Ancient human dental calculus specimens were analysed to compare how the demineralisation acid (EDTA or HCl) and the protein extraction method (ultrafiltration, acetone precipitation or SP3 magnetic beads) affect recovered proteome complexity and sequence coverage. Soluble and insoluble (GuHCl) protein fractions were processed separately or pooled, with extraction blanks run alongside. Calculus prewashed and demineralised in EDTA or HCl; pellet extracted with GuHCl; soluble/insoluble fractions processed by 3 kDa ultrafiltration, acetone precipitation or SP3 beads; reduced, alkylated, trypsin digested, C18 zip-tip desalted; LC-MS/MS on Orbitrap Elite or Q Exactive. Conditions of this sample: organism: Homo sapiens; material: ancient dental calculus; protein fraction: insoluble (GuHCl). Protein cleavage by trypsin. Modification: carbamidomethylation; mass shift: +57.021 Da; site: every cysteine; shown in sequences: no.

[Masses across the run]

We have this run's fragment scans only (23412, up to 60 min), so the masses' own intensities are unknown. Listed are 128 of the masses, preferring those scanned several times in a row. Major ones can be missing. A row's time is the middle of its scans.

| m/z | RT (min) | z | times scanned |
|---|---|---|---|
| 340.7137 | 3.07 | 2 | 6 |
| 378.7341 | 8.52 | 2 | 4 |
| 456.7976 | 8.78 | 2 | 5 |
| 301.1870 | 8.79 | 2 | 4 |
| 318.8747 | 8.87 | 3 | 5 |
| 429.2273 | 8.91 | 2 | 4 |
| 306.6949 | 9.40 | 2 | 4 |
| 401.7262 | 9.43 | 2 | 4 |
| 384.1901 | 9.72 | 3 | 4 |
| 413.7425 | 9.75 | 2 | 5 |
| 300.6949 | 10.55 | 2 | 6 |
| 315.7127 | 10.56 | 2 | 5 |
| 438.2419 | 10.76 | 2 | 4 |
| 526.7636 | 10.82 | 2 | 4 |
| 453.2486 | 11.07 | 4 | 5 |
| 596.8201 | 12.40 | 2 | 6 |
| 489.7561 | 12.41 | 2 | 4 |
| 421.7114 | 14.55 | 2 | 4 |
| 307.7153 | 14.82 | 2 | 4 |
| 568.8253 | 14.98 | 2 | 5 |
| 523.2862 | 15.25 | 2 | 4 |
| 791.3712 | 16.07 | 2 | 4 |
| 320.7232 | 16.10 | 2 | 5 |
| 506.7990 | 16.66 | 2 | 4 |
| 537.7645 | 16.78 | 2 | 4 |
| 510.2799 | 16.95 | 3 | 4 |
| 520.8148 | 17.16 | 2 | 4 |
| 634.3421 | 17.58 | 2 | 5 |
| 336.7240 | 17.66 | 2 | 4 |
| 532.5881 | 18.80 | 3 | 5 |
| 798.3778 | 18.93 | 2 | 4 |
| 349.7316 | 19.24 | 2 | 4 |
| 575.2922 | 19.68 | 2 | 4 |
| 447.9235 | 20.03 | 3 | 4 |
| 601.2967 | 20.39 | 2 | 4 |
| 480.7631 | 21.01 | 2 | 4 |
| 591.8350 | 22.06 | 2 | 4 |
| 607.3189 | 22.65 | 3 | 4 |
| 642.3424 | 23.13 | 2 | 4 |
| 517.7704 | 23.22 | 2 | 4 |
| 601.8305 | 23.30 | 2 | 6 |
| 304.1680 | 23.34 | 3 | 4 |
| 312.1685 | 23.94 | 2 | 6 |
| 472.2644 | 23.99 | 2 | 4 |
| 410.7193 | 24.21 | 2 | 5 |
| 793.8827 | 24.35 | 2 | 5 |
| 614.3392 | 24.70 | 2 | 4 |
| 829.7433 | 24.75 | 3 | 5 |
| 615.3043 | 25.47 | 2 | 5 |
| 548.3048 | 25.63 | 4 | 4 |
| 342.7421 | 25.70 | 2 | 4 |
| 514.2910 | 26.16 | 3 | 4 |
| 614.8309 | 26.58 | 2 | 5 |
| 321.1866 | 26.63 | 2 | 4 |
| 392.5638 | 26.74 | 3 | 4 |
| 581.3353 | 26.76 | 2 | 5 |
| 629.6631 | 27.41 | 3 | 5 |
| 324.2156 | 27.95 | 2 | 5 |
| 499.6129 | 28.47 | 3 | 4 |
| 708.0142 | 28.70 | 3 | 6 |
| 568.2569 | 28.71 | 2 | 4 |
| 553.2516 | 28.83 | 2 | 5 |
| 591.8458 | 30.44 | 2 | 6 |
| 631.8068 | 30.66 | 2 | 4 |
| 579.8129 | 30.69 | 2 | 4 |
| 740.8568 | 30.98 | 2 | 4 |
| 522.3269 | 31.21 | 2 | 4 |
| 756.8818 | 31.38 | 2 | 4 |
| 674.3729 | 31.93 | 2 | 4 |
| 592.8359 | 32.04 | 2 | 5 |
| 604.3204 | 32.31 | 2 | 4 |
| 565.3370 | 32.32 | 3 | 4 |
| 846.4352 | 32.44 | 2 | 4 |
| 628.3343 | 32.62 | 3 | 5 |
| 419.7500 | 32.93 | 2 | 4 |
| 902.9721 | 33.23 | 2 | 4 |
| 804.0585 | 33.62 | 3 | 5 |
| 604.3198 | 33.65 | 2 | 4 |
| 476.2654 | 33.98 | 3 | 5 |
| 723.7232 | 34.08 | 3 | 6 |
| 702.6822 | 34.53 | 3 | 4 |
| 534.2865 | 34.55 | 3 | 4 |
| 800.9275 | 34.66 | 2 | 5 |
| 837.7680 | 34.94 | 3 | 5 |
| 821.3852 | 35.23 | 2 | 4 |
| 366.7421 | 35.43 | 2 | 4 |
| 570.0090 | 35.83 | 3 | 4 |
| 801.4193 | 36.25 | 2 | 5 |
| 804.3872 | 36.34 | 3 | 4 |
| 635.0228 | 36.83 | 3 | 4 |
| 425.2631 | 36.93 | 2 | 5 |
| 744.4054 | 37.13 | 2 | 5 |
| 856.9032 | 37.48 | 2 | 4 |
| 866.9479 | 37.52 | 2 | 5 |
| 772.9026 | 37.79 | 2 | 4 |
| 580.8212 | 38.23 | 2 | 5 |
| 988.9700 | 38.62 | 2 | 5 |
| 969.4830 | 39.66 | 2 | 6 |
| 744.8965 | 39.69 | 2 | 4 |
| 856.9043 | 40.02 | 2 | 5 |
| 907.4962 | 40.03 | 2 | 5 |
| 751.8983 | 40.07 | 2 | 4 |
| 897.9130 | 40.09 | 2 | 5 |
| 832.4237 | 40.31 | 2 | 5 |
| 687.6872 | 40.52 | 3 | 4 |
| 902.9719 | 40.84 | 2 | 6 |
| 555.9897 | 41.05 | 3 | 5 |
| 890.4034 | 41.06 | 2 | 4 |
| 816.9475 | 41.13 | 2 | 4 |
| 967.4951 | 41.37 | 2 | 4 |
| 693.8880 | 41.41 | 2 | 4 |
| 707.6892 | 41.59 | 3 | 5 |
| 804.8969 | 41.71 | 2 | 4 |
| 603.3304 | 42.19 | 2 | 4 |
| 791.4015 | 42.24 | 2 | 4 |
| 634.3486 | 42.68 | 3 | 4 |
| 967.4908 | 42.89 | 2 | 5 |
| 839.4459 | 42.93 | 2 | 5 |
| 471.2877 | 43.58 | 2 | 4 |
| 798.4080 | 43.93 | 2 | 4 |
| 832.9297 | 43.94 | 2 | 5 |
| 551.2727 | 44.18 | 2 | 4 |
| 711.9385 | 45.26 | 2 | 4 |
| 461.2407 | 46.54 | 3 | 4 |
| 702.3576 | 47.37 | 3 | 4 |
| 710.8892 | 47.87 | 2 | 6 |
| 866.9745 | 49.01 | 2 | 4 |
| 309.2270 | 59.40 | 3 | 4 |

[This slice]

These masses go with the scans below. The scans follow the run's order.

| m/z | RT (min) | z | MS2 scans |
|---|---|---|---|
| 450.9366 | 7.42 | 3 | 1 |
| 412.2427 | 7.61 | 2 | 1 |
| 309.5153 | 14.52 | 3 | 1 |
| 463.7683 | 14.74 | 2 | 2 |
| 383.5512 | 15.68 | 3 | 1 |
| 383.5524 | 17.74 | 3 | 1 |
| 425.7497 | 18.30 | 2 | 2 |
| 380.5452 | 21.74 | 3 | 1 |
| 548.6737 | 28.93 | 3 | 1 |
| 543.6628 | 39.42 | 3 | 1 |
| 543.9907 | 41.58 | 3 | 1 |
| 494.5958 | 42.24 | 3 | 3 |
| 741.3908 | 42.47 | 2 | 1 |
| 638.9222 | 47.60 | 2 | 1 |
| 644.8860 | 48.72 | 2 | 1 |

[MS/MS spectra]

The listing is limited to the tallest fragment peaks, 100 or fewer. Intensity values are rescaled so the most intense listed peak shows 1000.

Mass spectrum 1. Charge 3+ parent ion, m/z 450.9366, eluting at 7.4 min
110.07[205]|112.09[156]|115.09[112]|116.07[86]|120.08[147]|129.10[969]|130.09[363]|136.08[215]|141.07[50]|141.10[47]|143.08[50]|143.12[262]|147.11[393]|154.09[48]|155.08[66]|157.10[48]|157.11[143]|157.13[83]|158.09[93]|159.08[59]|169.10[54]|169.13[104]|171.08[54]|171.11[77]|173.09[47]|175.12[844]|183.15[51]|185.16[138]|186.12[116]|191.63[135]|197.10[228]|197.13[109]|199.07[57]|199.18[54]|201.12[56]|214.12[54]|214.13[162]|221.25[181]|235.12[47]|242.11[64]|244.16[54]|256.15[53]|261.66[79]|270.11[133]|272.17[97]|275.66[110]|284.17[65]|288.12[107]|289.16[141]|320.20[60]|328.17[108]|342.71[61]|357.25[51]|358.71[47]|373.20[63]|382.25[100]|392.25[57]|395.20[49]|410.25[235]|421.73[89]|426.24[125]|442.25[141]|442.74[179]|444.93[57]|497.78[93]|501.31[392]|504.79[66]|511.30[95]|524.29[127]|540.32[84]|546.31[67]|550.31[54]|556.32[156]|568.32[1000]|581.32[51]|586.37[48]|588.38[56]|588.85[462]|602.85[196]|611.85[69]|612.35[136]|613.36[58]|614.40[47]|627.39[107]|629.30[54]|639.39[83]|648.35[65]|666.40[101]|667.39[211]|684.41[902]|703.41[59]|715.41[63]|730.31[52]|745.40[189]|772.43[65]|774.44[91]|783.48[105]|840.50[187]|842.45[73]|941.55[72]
Ions assigned:
112.09,imm. R-NH3
129.10,y1-H2O
130.09,y1-NH3
147.11,y1
197.10,b2-NH3
214.12,int GVG
214.13,b2
256.15,b5^2
275.66,b6-H2O^2
328.17,int GNR
342.71,y6^2
357.25,y3
382.25,a4
392.25,y7^2
410.25,b4
444.93,precursor-H2O^3
497.78,b10^2
511.30,b5
540.32,a6
546.31,b11^2
550.31,b6-H2O
568.32,b6
602.85,b12^2
627.39,y5
639.39,a7
667.39,b7
684.41,y6
783.48,y7
840.50,y8
941.55,y9
Assignment: GRPVTGVGNRPLK
Chance of being right: 0.99

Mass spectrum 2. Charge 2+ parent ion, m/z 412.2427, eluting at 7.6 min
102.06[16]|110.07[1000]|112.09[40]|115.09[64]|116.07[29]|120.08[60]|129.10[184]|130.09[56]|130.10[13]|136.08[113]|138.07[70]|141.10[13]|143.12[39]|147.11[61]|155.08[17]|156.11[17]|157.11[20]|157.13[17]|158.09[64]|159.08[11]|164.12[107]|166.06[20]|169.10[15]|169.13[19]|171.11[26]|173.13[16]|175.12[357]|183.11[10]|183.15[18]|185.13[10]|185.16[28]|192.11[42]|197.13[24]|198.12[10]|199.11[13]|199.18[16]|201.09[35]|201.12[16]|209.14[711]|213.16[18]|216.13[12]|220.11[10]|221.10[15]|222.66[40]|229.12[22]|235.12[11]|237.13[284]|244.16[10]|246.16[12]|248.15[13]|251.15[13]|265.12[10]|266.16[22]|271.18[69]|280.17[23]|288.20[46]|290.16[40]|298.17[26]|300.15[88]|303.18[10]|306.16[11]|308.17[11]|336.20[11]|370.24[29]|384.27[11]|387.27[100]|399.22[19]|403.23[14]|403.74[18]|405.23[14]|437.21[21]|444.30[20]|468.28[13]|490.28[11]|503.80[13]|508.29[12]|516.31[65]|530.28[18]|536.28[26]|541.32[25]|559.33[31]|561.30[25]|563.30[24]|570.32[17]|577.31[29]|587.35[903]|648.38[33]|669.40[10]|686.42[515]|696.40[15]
Ions assigned:
102.06,imm. E
110.07,imm. H
112.09,imm. R-NH3
143.12,int VA-CO
157.11,y1-H2O
158.09,y1-NH3
171.11,int VA
175.12,y1
185.16,int VL-CO
201.09,int AE
201.12,int EV-CO
209.14,a2
213.16,int VL
229.12,int EV
237.13,b2
271.18,y2-NH3
288.20,y2
290.16,b3-H2O
300.15,int VAE
308.17,b3
370.24,y3-NH3
387.27,y3
399.22,int VAEV
403.23,precursor-H2O^2
437.21,b4
508.29,a5
516.31,y4
536.28,b5
570.32,y5-NH3
587.35,y5
686.42,y6
Assignment: HVAEVLR
Chance of being right: 0.99

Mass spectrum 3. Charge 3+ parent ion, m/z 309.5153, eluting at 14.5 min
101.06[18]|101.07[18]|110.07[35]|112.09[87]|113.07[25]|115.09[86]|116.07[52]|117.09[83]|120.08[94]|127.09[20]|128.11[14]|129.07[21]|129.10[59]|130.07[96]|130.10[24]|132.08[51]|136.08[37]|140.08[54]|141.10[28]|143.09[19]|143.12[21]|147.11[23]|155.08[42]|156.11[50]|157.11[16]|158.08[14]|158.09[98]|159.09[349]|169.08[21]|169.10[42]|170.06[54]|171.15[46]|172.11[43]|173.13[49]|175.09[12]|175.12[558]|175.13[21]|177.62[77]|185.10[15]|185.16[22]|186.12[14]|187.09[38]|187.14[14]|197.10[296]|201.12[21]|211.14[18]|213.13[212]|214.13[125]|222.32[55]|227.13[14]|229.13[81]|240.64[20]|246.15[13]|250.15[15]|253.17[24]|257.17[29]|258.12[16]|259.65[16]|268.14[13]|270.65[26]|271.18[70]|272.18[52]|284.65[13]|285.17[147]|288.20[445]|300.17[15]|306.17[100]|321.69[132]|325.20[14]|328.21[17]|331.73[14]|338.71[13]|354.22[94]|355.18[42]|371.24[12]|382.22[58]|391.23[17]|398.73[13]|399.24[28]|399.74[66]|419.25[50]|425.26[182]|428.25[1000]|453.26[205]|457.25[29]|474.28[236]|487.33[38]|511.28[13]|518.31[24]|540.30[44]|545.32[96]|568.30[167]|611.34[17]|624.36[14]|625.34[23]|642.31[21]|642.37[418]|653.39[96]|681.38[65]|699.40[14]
Ions assigned:
101.07,a2
112.09,imm. R-NH3
129.07,b2
141.10,int PA-CO
143.09,b3^2
157.11,y1-H2O
158.09,y1-NH3
159.09,imm. W
169.10,int PA
175.12,y1
214.13,int GR
227.13,b5^2
229.13,y3-NH3^2
257.17,a3
258.12,int AW
268.14,b3-NH3
271.18,y2-NH3
272.18,int WI-CO
285.17,b3
288.20,y2
300.17,int WI
321.69,y5^2
325.20,int RPA
354.22,a4
355.18,int PAW
382.22,b4
391.23,y6-NH3^2
399.74,y6^2
425.26,a5
428.25,y7^2
453.26,b5
457.25,y3-NH3
474.28,y3
511.28,int RPAW
545.32,y4
625.34,y5-NH3
642.37,y5
Assignment: AGRPAWIR
Chance of being right: 0.99

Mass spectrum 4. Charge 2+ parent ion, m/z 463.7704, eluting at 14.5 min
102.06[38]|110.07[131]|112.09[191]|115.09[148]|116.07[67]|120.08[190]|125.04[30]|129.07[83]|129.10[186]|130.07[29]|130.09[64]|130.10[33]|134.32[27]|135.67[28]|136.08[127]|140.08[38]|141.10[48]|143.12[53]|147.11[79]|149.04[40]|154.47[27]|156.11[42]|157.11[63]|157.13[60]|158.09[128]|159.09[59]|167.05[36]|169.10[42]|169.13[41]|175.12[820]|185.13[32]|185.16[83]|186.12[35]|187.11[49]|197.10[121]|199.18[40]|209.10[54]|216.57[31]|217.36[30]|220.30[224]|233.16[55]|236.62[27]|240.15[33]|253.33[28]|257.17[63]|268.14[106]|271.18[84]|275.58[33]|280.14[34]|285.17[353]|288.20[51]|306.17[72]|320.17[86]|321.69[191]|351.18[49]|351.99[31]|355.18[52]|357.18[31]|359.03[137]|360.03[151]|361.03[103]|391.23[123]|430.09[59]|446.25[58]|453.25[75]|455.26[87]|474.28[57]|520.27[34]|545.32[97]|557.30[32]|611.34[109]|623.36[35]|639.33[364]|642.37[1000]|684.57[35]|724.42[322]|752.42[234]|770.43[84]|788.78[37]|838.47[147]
Same neutral mass as scan 3, in a different charge state and at about the same time. The peaks in common include scan 3's b3, b5, y1, y2, y3, y4, y5 and y5^2.
Ions assigned:
112.09,imm. R-NH3
129.07,b2
141.10,int PA-CO
157.11,y1-H2O
158.09,y1-NH3
159.09,imm. W
169.10,int PA
175.12,y1
257.17,a3
268.14,b3-NH3
271.18,y2-NH3
285.17,b3
288.20,y2
320.17,b6^2
321.69,y5^2
355.18,int PAW
391.23,y6-NH3^2
453.25,b5
455.26,precursor-NH3^2
474.28,y3
545.32,y4
611.34,a6
639.33,b6
642.37,y5
724.42,a7
752.42,b7
838.47,y7-NH3
Assignment: AGRPAWIR
Chance of being right: 0.99

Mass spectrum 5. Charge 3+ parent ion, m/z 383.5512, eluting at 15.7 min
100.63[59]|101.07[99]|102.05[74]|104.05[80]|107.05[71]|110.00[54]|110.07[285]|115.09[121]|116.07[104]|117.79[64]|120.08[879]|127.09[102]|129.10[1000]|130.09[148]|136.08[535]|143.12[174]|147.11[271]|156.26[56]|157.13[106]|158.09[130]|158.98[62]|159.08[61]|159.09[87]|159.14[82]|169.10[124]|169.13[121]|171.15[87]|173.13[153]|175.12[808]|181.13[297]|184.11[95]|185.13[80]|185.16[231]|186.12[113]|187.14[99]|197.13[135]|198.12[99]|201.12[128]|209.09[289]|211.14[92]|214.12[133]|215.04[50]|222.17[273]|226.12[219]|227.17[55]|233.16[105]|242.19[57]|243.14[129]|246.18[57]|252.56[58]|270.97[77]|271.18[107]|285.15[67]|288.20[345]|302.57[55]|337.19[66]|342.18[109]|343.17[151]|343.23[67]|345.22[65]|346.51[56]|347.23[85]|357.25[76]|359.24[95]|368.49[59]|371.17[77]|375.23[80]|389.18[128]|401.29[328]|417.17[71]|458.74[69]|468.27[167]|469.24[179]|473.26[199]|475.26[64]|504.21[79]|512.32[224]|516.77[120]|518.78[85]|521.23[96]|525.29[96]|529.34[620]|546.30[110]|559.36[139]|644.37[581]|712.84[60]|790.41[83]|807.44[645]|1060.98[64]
Ions assigned:
101.07,imm. Q
136.08,imm. Y
158.09,y1-NH3
175.12,y1
186.12,a2
214.12,b2
271.18,y2-NH3
288.20,y2
401.29,y3
468.27,y7^2
512.32,y4-NH3
516.77,y8-NH3^2
521.23,int NKYN[Deamidated]
525.29,y8^2
529.34,y4
644.37,y5
790.41,y6-NH3
807.44,y6
Assignment: VNKYN[Deamidated]QLLR
Chance of being right: 0.95

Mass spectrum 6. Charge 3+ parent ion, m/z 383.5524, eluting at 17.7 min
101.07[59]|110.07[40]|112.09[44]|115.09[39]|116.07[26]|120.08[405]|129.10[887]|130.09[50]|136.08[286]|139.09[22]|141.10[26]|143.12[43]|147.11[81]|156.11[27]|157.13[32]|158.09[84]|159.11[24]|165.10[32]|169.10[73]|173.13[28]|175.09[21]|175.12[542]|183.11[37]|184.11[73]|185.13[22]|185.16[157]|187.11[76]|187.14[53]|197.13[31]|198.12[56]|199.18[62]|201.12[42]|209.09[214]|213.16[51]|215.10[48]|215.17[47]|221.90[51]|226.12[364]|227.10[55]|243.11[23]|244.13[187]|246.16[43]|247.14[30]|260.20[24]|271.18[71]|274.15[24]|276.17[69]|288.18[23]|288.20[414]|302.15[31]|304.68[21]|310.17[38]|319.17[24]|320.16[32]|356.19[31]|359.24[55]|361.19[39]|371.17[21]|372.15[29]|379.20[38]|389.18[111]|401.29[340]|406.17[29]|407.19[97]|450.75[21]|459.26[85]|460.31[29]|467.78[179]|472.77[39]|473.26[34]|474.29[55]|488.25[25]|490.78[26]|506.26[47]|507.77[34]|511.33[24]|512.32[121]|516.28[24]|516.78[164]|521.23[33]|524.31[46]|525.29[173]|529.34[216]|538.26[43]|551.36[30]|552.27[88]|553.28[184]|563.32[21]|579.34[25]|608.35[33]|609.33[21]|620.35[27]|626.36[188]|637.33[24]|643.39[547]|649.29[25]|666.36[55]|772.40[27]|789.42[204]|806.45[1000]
Same precursor as scan 5, but 2 min later. A modification may sit on another residue here, which would move the fragments between the two sites. The peaks in common include that scan's y1, y2, y3, y4 and y8^2.
Ions assigned:
101.07,imm. Q
112.09,imm. R-NH3
136.08,imm. Y
158.09,y1-NH3
175.12,y1
187.11,a2
215.10,b2
243.11,int NQ
244.13,int N[Deamidated]K
271.18,y2-NH3
288.20,y2
356.19,int NQL
401.29,y3
406.17,int YNQ
407.19,int N[Deamidated]KY
459.26,y7-NH3^2
467.78,y7^2
488.25,b4-H2O
506.26,b4
511.33,y4-H2O
512.32,y4-NH3
516.78,y8-NH3^2
521.23,int N[Deamidated]KYN
525.29,y8^2
529.34,y4
626.36,y5-NH3
643.39,y5
789.42,y6-NH3
806.45,y6
Assignment: VN[Deamidated]KYNQLLR
Chance of being right: 0.99

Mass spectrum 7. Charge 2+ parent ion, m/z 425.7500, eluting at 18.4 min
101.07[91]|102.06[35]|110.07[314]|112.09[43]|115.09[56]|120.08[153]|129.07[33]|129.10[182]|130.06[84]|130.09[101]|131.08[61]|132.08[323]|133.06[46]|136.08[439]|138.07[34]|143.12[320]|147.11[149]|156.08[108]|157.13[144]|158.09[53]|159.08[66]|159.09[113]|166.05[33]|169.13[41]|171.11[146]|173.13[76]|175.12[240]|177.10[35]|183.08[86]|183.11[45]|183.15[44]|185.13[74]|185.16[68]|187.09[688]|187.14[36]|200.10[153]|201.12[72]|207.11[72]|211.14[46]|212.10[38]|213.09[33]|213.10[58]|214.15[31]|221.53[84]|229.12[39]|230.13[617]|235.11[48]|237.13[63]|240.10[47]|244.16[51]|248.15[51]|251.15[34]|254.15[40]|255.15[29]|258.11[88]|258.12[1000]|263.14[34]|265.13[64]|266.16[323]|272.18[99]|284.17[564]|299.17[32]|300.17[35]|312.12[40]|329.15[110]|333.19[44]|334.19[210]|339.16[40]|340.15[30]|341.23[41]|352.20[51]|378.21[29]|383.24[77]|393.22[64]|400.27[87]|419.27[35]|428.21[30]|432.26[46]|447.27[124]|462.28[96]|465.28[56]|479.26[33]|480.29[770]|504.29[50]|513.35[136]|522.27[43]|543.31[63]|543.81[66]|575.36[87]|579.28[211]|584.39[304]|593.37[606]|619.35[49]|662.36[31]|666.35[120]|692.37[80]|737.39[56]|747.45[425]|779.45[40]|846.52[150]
Ions assigned:
110.07,imm. H
129.10,y1-H2O
130.09,y1-NH3
147.11,y1
159.09,imm. W
230.13,a2
258.12,b2
266.16,y2-H2O
284.17,y2
334.19,int PVH
383.24,y3
447.27,int LPVH
462.28,y4-H2O
480.29,y4
593.37,y5
779.45,y6
Assignment: AWLPVHK
Chance of being right: 0.98

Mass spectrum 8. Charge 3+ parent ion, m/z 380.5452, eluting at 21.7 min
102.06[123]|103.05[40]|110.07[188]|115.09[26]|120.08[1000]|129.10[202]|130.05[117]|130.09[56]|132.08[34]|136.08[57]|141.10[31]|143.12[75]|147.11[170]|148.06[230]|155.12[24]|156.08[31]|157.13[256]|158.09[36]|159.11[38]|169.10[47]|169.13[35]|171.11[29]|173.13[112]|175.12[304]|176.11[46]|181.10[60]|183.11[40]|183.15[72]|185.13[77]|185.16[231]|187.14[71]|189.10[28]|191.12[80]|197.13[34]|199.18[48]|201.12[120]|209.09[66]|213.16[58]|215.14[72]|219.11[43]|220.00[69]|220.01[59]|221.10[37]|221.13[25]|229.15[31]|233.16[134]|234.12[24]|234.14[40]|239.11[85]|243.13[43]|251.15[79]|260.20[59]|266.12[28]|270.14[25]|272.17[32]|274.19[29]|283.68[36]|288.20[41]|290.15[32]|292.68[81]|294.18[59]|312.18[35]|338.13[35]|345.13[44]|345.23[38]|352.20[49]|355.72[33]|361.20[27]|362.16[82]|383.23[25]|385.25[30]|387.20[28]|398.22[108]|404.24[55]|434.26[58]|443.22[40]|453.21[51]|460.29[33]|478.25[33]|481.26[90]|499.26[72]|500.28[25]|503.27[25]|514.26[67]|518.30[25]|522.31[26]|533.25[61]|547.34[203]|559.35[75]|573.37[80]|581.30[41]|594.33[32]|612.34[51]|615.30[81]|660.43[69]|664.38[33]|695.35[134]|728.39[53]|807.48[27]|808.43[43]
Ions assigned:
120.08,imm. F
136.08,imm. Y
157.13,a2
158.09,y1-NH3
175.12,y1
185.13,b2
290.15,y2
453.21,y3
478.25,y7^2
581.30,y4
695.35,y5
808.43,y6
Assignment: IAFINKYDR
Chance of being right: 0.95

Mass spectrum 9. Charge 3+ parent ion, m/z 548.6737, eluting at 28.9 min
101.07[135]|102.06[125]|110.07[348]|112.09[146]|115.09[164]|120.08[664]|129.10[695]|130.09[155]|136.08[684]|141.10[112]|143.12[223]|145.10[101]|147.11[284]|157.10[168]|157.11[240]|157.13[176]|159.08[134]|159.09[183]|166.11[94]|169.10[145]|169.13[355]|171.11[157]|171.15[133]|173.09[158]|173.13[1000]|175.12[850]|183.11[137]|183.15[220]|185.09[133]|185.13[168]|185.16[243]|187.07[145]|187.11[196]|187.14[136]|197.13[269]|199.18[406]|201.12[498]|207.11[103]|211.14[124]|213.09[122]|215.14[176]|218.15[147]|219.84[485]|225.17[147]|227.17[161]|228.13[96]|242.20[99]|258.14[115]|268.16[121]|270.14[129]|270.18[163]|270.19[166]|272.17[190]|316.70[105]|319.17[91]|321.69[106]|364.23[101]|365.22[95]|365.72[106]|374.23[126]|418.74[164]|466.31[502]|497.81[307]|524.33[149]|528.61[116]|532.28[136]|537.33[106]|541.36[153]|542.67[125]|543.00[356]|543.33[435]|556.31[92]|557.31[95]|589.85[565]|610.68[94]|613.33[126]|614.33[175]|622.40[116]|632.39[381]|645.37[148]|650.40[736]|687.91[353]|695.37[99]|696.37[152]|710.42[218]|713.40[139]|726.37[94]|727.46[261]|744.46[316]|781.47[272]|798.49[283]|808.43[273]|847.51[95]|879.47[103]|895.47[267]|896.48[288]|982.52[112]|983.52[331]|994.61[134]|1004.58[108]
Ions assigned:
112.09,imm. R-NH3
157.11,y1-H2O
175.12,y1
242.20,a2
258.14,int VAS
268.16,int PVA
270.19,b2
272.17,y2
316.70,b6-H2O^2
364.23,y6^2
365.22,b7-H2O^2
374.23,b7^2
466.31,b4
497.81,y9^2
524.33,y4-NH3
541.36,y4
542.67,precursor-H2O^3
543.00,precursor-NH3^3
543.33,precursor-NH3^3 M+1
589.85,y11^2
622.40,a6
632.39,b6-H2O
650.40,b6
687.91,y13^2
710.42,y6-NH3
727.46,y6
744.46,y14^2
781.47,y7-NH3
798.49,y7
994.61,y9
1004.58,b10
Assignment: RLPVPSPVASVIRPR
Chance of being right: 0.99

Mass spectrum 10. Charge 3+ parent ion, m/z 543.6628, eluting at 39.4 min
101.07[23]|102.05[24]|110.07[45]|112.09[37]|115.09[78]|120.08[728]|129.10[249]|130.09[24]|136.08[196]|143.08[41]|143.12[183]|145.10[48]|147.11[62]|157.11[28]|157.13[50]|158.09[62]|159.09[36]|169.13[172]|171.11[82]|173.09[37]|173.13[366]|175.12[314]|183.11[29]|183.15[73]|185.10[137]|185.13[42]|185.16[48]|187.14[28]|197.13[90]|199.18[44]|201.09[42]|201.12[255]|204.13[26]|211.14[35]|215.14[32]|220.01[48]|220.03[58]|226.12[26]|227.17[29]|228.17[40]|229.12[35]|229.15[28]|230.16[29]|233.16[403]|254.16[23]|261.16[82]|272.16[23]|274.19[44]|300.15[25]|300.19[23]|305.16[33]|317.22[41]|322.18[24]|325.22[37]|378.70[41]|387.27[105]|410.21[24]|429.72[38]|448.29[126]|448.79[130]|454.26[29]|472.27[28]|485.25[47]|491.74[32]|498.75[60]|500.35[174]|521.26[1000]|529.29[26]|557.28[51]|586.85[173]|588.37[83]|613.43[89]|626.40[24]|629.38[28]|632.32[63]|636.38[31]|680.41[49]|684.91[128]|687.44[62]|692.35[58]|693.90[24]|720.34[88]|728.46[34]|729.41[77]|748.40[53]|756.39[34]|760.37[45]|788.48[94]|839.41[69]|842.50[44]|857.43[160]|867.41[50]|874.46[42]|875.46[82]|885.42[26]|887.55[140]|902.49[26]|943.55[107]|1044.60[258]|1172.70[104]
Ions assigned:
112.09,imm. R-NH3
120.08,imm. F
157.11,y1-H2O
158.09,y1-NH3
175.12,y1
233.16,a2
261.16,b2
274.19,y2
325.22,int PVK
387.27,y3
500.35,y4
586.85,y10^2
613.43,y5
636.38,y11^2
684.91,y12^2
728.46,y6
842.50,y7
943.55,y8
1044.60,y9
1172.70,y10
Assignment: FLPVKTTNDLLLVR
Chance of being right: 0.99

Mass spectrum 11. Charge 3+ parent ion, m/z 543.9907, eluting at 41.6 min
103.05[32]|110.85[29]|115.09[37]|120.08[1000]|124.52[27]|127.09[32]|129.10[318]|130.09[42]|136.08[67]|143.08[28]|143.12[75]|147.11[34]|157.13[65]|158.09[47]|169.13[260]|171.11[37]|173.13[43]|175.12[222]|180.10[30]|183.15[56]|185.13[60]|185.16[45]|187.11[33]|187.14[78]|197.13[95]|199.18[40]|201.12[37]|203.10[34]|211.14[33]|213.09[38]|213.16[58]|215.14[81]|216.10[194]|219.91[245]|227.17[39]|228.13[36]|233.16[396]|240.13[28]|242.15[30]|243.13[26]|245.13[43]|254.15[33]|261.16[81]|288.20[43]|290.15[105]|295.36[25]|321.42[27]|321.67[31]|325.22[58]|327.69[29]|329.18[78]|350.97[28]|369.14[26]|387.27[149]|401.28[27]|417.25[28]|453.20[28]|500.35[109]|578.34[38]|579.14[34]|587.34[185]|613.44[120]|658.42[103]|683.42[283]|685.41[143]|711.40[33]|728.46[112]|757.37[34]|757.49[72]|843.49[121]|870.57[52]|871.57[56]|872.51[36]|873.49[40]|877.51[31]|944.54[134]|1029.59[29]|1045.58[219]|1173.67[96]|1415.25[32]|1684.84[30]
Compared with scan 10, this peptide measures about 0.98 Da heavier. Recurring here: scan 10's b2, y1, y3, y4, y5 and y6. Moved by the same mass, divided by the ion's charge: that scan's y7 to 843.49, y8 to 944.54, y9 to 1045.58, y10 to 1173.67, y10^2 to 587.34.
Ions assigned:
120.08,imm. F
158.09,y1-NH3
169.13,int PV-CO
175.12,y1
183.15,int LP-CO
185.16,int LV-CO
197.13,int PV
199.18,int LL-CO
203.10,int TT
211.14,int LP
213.16,int LV
227.17,int LL
233.16,a2
261.16,b2
325.22,int PVK
387.27,y3
500.35,y4
578.34,y10-H2O^2
587.34,y10^2
613.44,y5
685.41,y12^2
728.46,y6
843.49,y7
944.54,y8
1045.58,y9
1173.67,y10
Assignment: FLPVKTTN[Deamidated]DLLLVR
Chance of being right: 0.98

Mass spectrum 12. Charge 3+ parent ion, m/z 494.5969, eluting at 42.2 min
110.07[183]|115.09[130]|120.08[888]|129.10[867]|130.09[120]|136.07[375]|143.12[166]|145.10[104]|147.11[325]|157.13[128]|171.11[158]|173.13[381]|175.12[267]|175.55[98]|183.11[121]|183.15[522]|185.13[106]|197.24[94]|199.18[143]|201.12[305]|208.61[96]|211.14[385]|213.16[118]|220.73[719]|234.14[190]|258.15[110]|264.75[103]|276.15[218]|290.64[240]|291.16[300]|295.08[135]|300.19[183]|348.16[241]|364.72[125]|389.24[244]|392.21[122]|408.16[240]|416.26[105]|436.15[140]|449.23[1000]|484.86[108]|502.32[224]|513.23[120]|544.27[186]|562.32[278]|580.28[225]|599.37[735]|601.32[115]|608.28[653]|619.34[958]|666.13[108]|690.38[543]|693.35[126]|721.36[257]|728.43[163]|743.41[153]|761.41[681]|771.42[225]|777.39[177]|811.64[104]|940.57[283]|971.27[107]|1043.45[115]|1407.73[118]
Ions assigned:
129.10,y1-H2O
130.09,y1-NH3
147.11,y1
173.13,a2
183.11,b2-H2O
201.12,b2
234.14,y2
291.16,y3
348.16,b3
392.21,y4
408.16,int IM[Oxidation]M[Oxidation]
449.23,y5
544.27,b5-CH4SO
562.32,y6
580.28,a5
601.32,y7-H2O
608.28,b5
619.34,y7
690.38,y8
721.36,b6
743.41,y9-H2O
761.41,y9
Assignment: SIM[Oxidation]M[Oxidation]ILAAGLGTGSK
Chance of being right: 0.99

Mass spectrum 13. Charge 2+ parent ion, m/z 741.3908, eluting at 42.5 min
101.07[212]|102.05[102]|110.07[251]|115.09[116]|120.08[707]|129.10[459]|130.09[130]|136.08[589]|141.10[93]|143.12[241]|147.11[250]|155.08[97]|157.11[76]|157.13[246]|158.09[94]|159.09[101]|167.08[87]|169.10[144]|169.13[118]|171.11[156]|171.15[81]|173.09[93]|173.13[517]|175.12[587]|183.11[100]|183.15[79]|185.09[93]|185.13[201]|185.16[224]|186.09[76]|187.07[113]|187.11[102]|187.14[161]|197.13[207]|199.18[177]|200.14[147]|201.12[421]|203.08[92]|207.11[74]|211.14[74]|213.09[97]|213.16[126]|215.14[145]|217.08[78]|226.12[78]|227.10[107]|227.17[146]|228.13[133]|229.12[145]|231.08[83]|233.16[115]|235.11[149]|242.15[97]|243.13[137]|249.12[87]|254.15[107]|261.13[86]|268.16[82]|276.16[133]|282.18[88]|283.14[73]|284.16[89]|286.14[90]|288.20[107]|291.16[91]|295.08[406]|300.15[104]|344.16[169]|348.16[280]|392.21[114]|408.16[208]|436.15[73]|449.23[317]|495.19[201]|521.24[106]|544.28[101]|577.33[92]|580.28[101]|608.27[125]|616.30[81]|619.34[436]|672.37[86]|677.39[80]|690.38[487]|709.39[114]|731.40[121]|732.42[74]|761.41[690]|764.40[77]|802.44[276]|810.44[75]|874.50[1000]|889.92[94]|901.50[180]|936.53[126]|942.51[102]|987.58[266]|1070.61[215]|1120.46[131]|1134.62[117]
The same neutral mass as scan 12, in a different charge state and at about the same time. Shared peaks include that scan's b5, y1, y3, y4, y5, y7, y8 and y9.
Ions assigned:
129.10,y1-H2O
130.09,y1-NH3
147.11,y1
173.13,a2
183.11,b2-H2O
201.12,b2
228.13,int GLG
242.15,int AGL
284.16,b3-CH4SO
291.16,y3
348.16,b3
392.21,y4
408.16,int IM[Oxidation]M[Oxidation]
449.23,y5
495.19,b4
521.24,int IM[Oxidation]M[Oxidation]I
544.28,b5-CH4SO
580.28,a5
608.27,b5
619.34,y7
672.37,y8-H2O
690.38,y8
709.39,precursor-CH4SO^2
761.41,y9
874.50,y10
987.58,y11
1070.61,y12-CH4SO
1134.62,y12
Assignment: SIM[Oxidation]M[Oxidation]ILAAGLGTGSK
Chance of being right: 0.99

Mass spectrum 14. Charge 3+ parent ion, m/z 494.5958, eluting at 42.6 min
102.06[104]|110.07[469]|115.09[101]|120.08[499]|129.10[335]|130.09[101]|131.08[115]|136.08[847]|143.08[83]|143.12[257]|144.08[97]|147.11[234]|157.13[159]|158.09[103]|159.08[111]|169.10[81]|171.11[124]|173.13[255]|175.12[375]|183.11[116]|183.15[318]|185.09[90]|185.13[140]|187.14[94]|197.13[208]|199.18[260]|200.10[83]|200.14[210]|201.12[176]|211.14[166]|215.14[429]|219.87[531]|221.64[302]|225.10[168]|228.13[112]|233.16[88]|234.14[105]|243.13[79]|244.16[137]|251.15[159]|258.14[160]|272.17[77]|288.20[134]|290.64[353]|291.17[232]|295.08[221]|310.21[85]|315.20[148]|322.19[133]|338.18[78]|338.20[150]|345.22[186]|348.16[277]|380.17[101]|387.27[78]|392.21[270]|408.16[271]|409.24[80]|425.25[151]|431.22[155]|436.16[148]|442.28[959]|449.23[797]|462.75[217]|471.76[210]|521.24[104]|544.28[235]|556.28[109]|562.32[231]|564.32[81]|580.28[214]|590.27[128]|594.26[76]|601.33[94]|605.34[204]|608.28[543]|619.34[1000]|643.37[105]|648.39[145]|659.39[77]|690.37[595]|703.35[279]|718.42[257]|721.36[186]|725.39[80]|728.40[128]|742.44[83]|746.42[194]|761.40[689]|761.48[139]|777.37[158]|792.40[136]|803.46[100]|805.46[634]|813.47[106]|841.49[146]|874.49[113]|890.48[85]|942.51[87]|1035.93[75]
The same neutral mass as scan 13, in a different charge state and at about the same time. Shared peaks include scan 13's b3, b5, y1, y3, y4, y5, y7 and y8.
Ions assigned:
129.10,y1-H2O
130.09,y1-NH3
147.11,y1
173.13,a2
183.11,b2-H2O
200.10,int AAG
201.12,b2
228.13,int GLG
234.14,y2
291.17,y3
348.16,b3
392.21,y4
408.16,int IM[Oxidation]M[Oxidation]
431.22,y5-H2O
449.23,y5
521.24,int IM[Oxidation]M[Oxidation]I
544.28,b5-CH4SO
562.32,y6
580.28,a5
590.27,b5-H2O
601.33,y7-H2O
608.28,b5
619.34,y7
690.37,y8
703.35,b6-H2O
721.36,b6
792.40,b7
Assignment: SIM[Oxidation]M[Oxidation]ILAAGLGTGSK
Chance of being right: 0.99

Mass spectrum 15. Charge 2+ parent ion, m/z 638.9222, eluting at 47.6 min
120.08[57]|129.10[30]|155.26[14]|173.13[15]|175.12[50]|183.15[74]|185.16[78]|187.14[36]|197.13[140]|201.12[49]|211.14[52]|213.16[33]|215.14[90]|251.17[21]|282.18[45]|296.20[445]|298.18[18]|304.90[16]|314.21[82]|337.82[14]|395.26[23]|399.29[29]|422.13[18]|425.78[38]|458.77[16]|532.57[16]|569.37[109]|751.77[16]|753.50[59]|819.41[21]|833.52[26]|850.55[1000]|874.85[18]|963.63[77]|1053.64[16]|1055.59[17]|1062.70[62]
Ions assigned:
173.13,int TV-CO
175.12,y1
183.15,int LP-CO
185.16,int VL-CO
187.14,a2
197.13,b2-H2O
201.12,int TV
211.14,int LP
213.16,int VL
215.14,b2
282.18,int PIA
296.20,b3-H2O
314.21,b3
395.26,int LPIA
425.78,y8^2
569.37,y5
753.50,y7
833.52,y8-NH3
850.55,y8
963.63,y9
1062.70,y10
Assignment: LTVLPIAPLLAR
Chance of being right: 0.99

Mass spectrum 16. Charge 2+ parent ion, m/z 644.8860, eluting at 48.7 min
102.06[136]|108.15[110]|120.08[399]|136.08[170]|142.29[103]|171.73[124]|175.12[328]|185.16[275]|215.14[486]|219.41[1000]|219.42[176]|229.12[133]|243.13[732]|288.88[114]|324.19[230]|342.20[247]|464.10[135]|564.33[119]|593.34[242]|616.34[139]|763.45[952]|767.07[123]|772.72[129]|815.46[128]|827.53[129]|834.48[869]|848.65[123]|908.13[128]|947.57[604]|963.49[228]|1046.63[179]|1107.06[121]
Ions assigned:
102.06,a1
120.08,imm. F
175.12,y1
215.14,a2
243.13,b2
324.19,b3-H2O
342.20,b3
593.34,y5
763.45,y7
834.48,y8
947.57,y9
1046.63,y10
Assignment: ELVLAGLFIASR
Chance of being right: 0.99

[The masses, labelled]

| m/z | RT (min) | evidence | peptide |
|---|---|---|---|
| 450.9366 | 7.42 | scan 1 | GRPVTGVGNRPLK |
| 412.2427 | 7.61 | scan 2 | HVAEVLR |
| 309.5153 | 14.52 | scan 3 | AGRPAWIR |
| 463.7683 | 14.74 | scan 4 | AGRPAWIR |
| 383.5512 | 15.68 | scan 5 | VNKYN[Deamidated]QLLR |
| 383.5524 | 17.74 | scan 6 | VN[Deamidated]KYNQLLR |
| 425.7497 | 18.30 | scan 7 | AWLPVHK |
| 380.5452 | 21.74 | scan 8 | IAFINKYDR |
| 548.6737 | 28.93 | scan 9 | RLPVPSPVASVIRPR |
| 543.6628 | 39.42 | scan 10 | FLPVKTTNDLLLVR |
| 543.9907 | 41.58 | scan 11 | FLPVKTTN[Deamidated]DLLLVR |
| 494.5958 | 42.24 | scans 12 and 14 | SIM[Oxidation]M[Oxidation]ILAAGLGTGSK |
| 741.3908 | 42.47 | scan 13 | SIM[Oxidation]M[Oxidation]ILAAGLGTGSK |
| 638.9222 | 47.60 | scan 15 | LTVLPIAPLLAR |
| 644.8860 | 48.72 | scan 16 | ELVLAGLFIASR |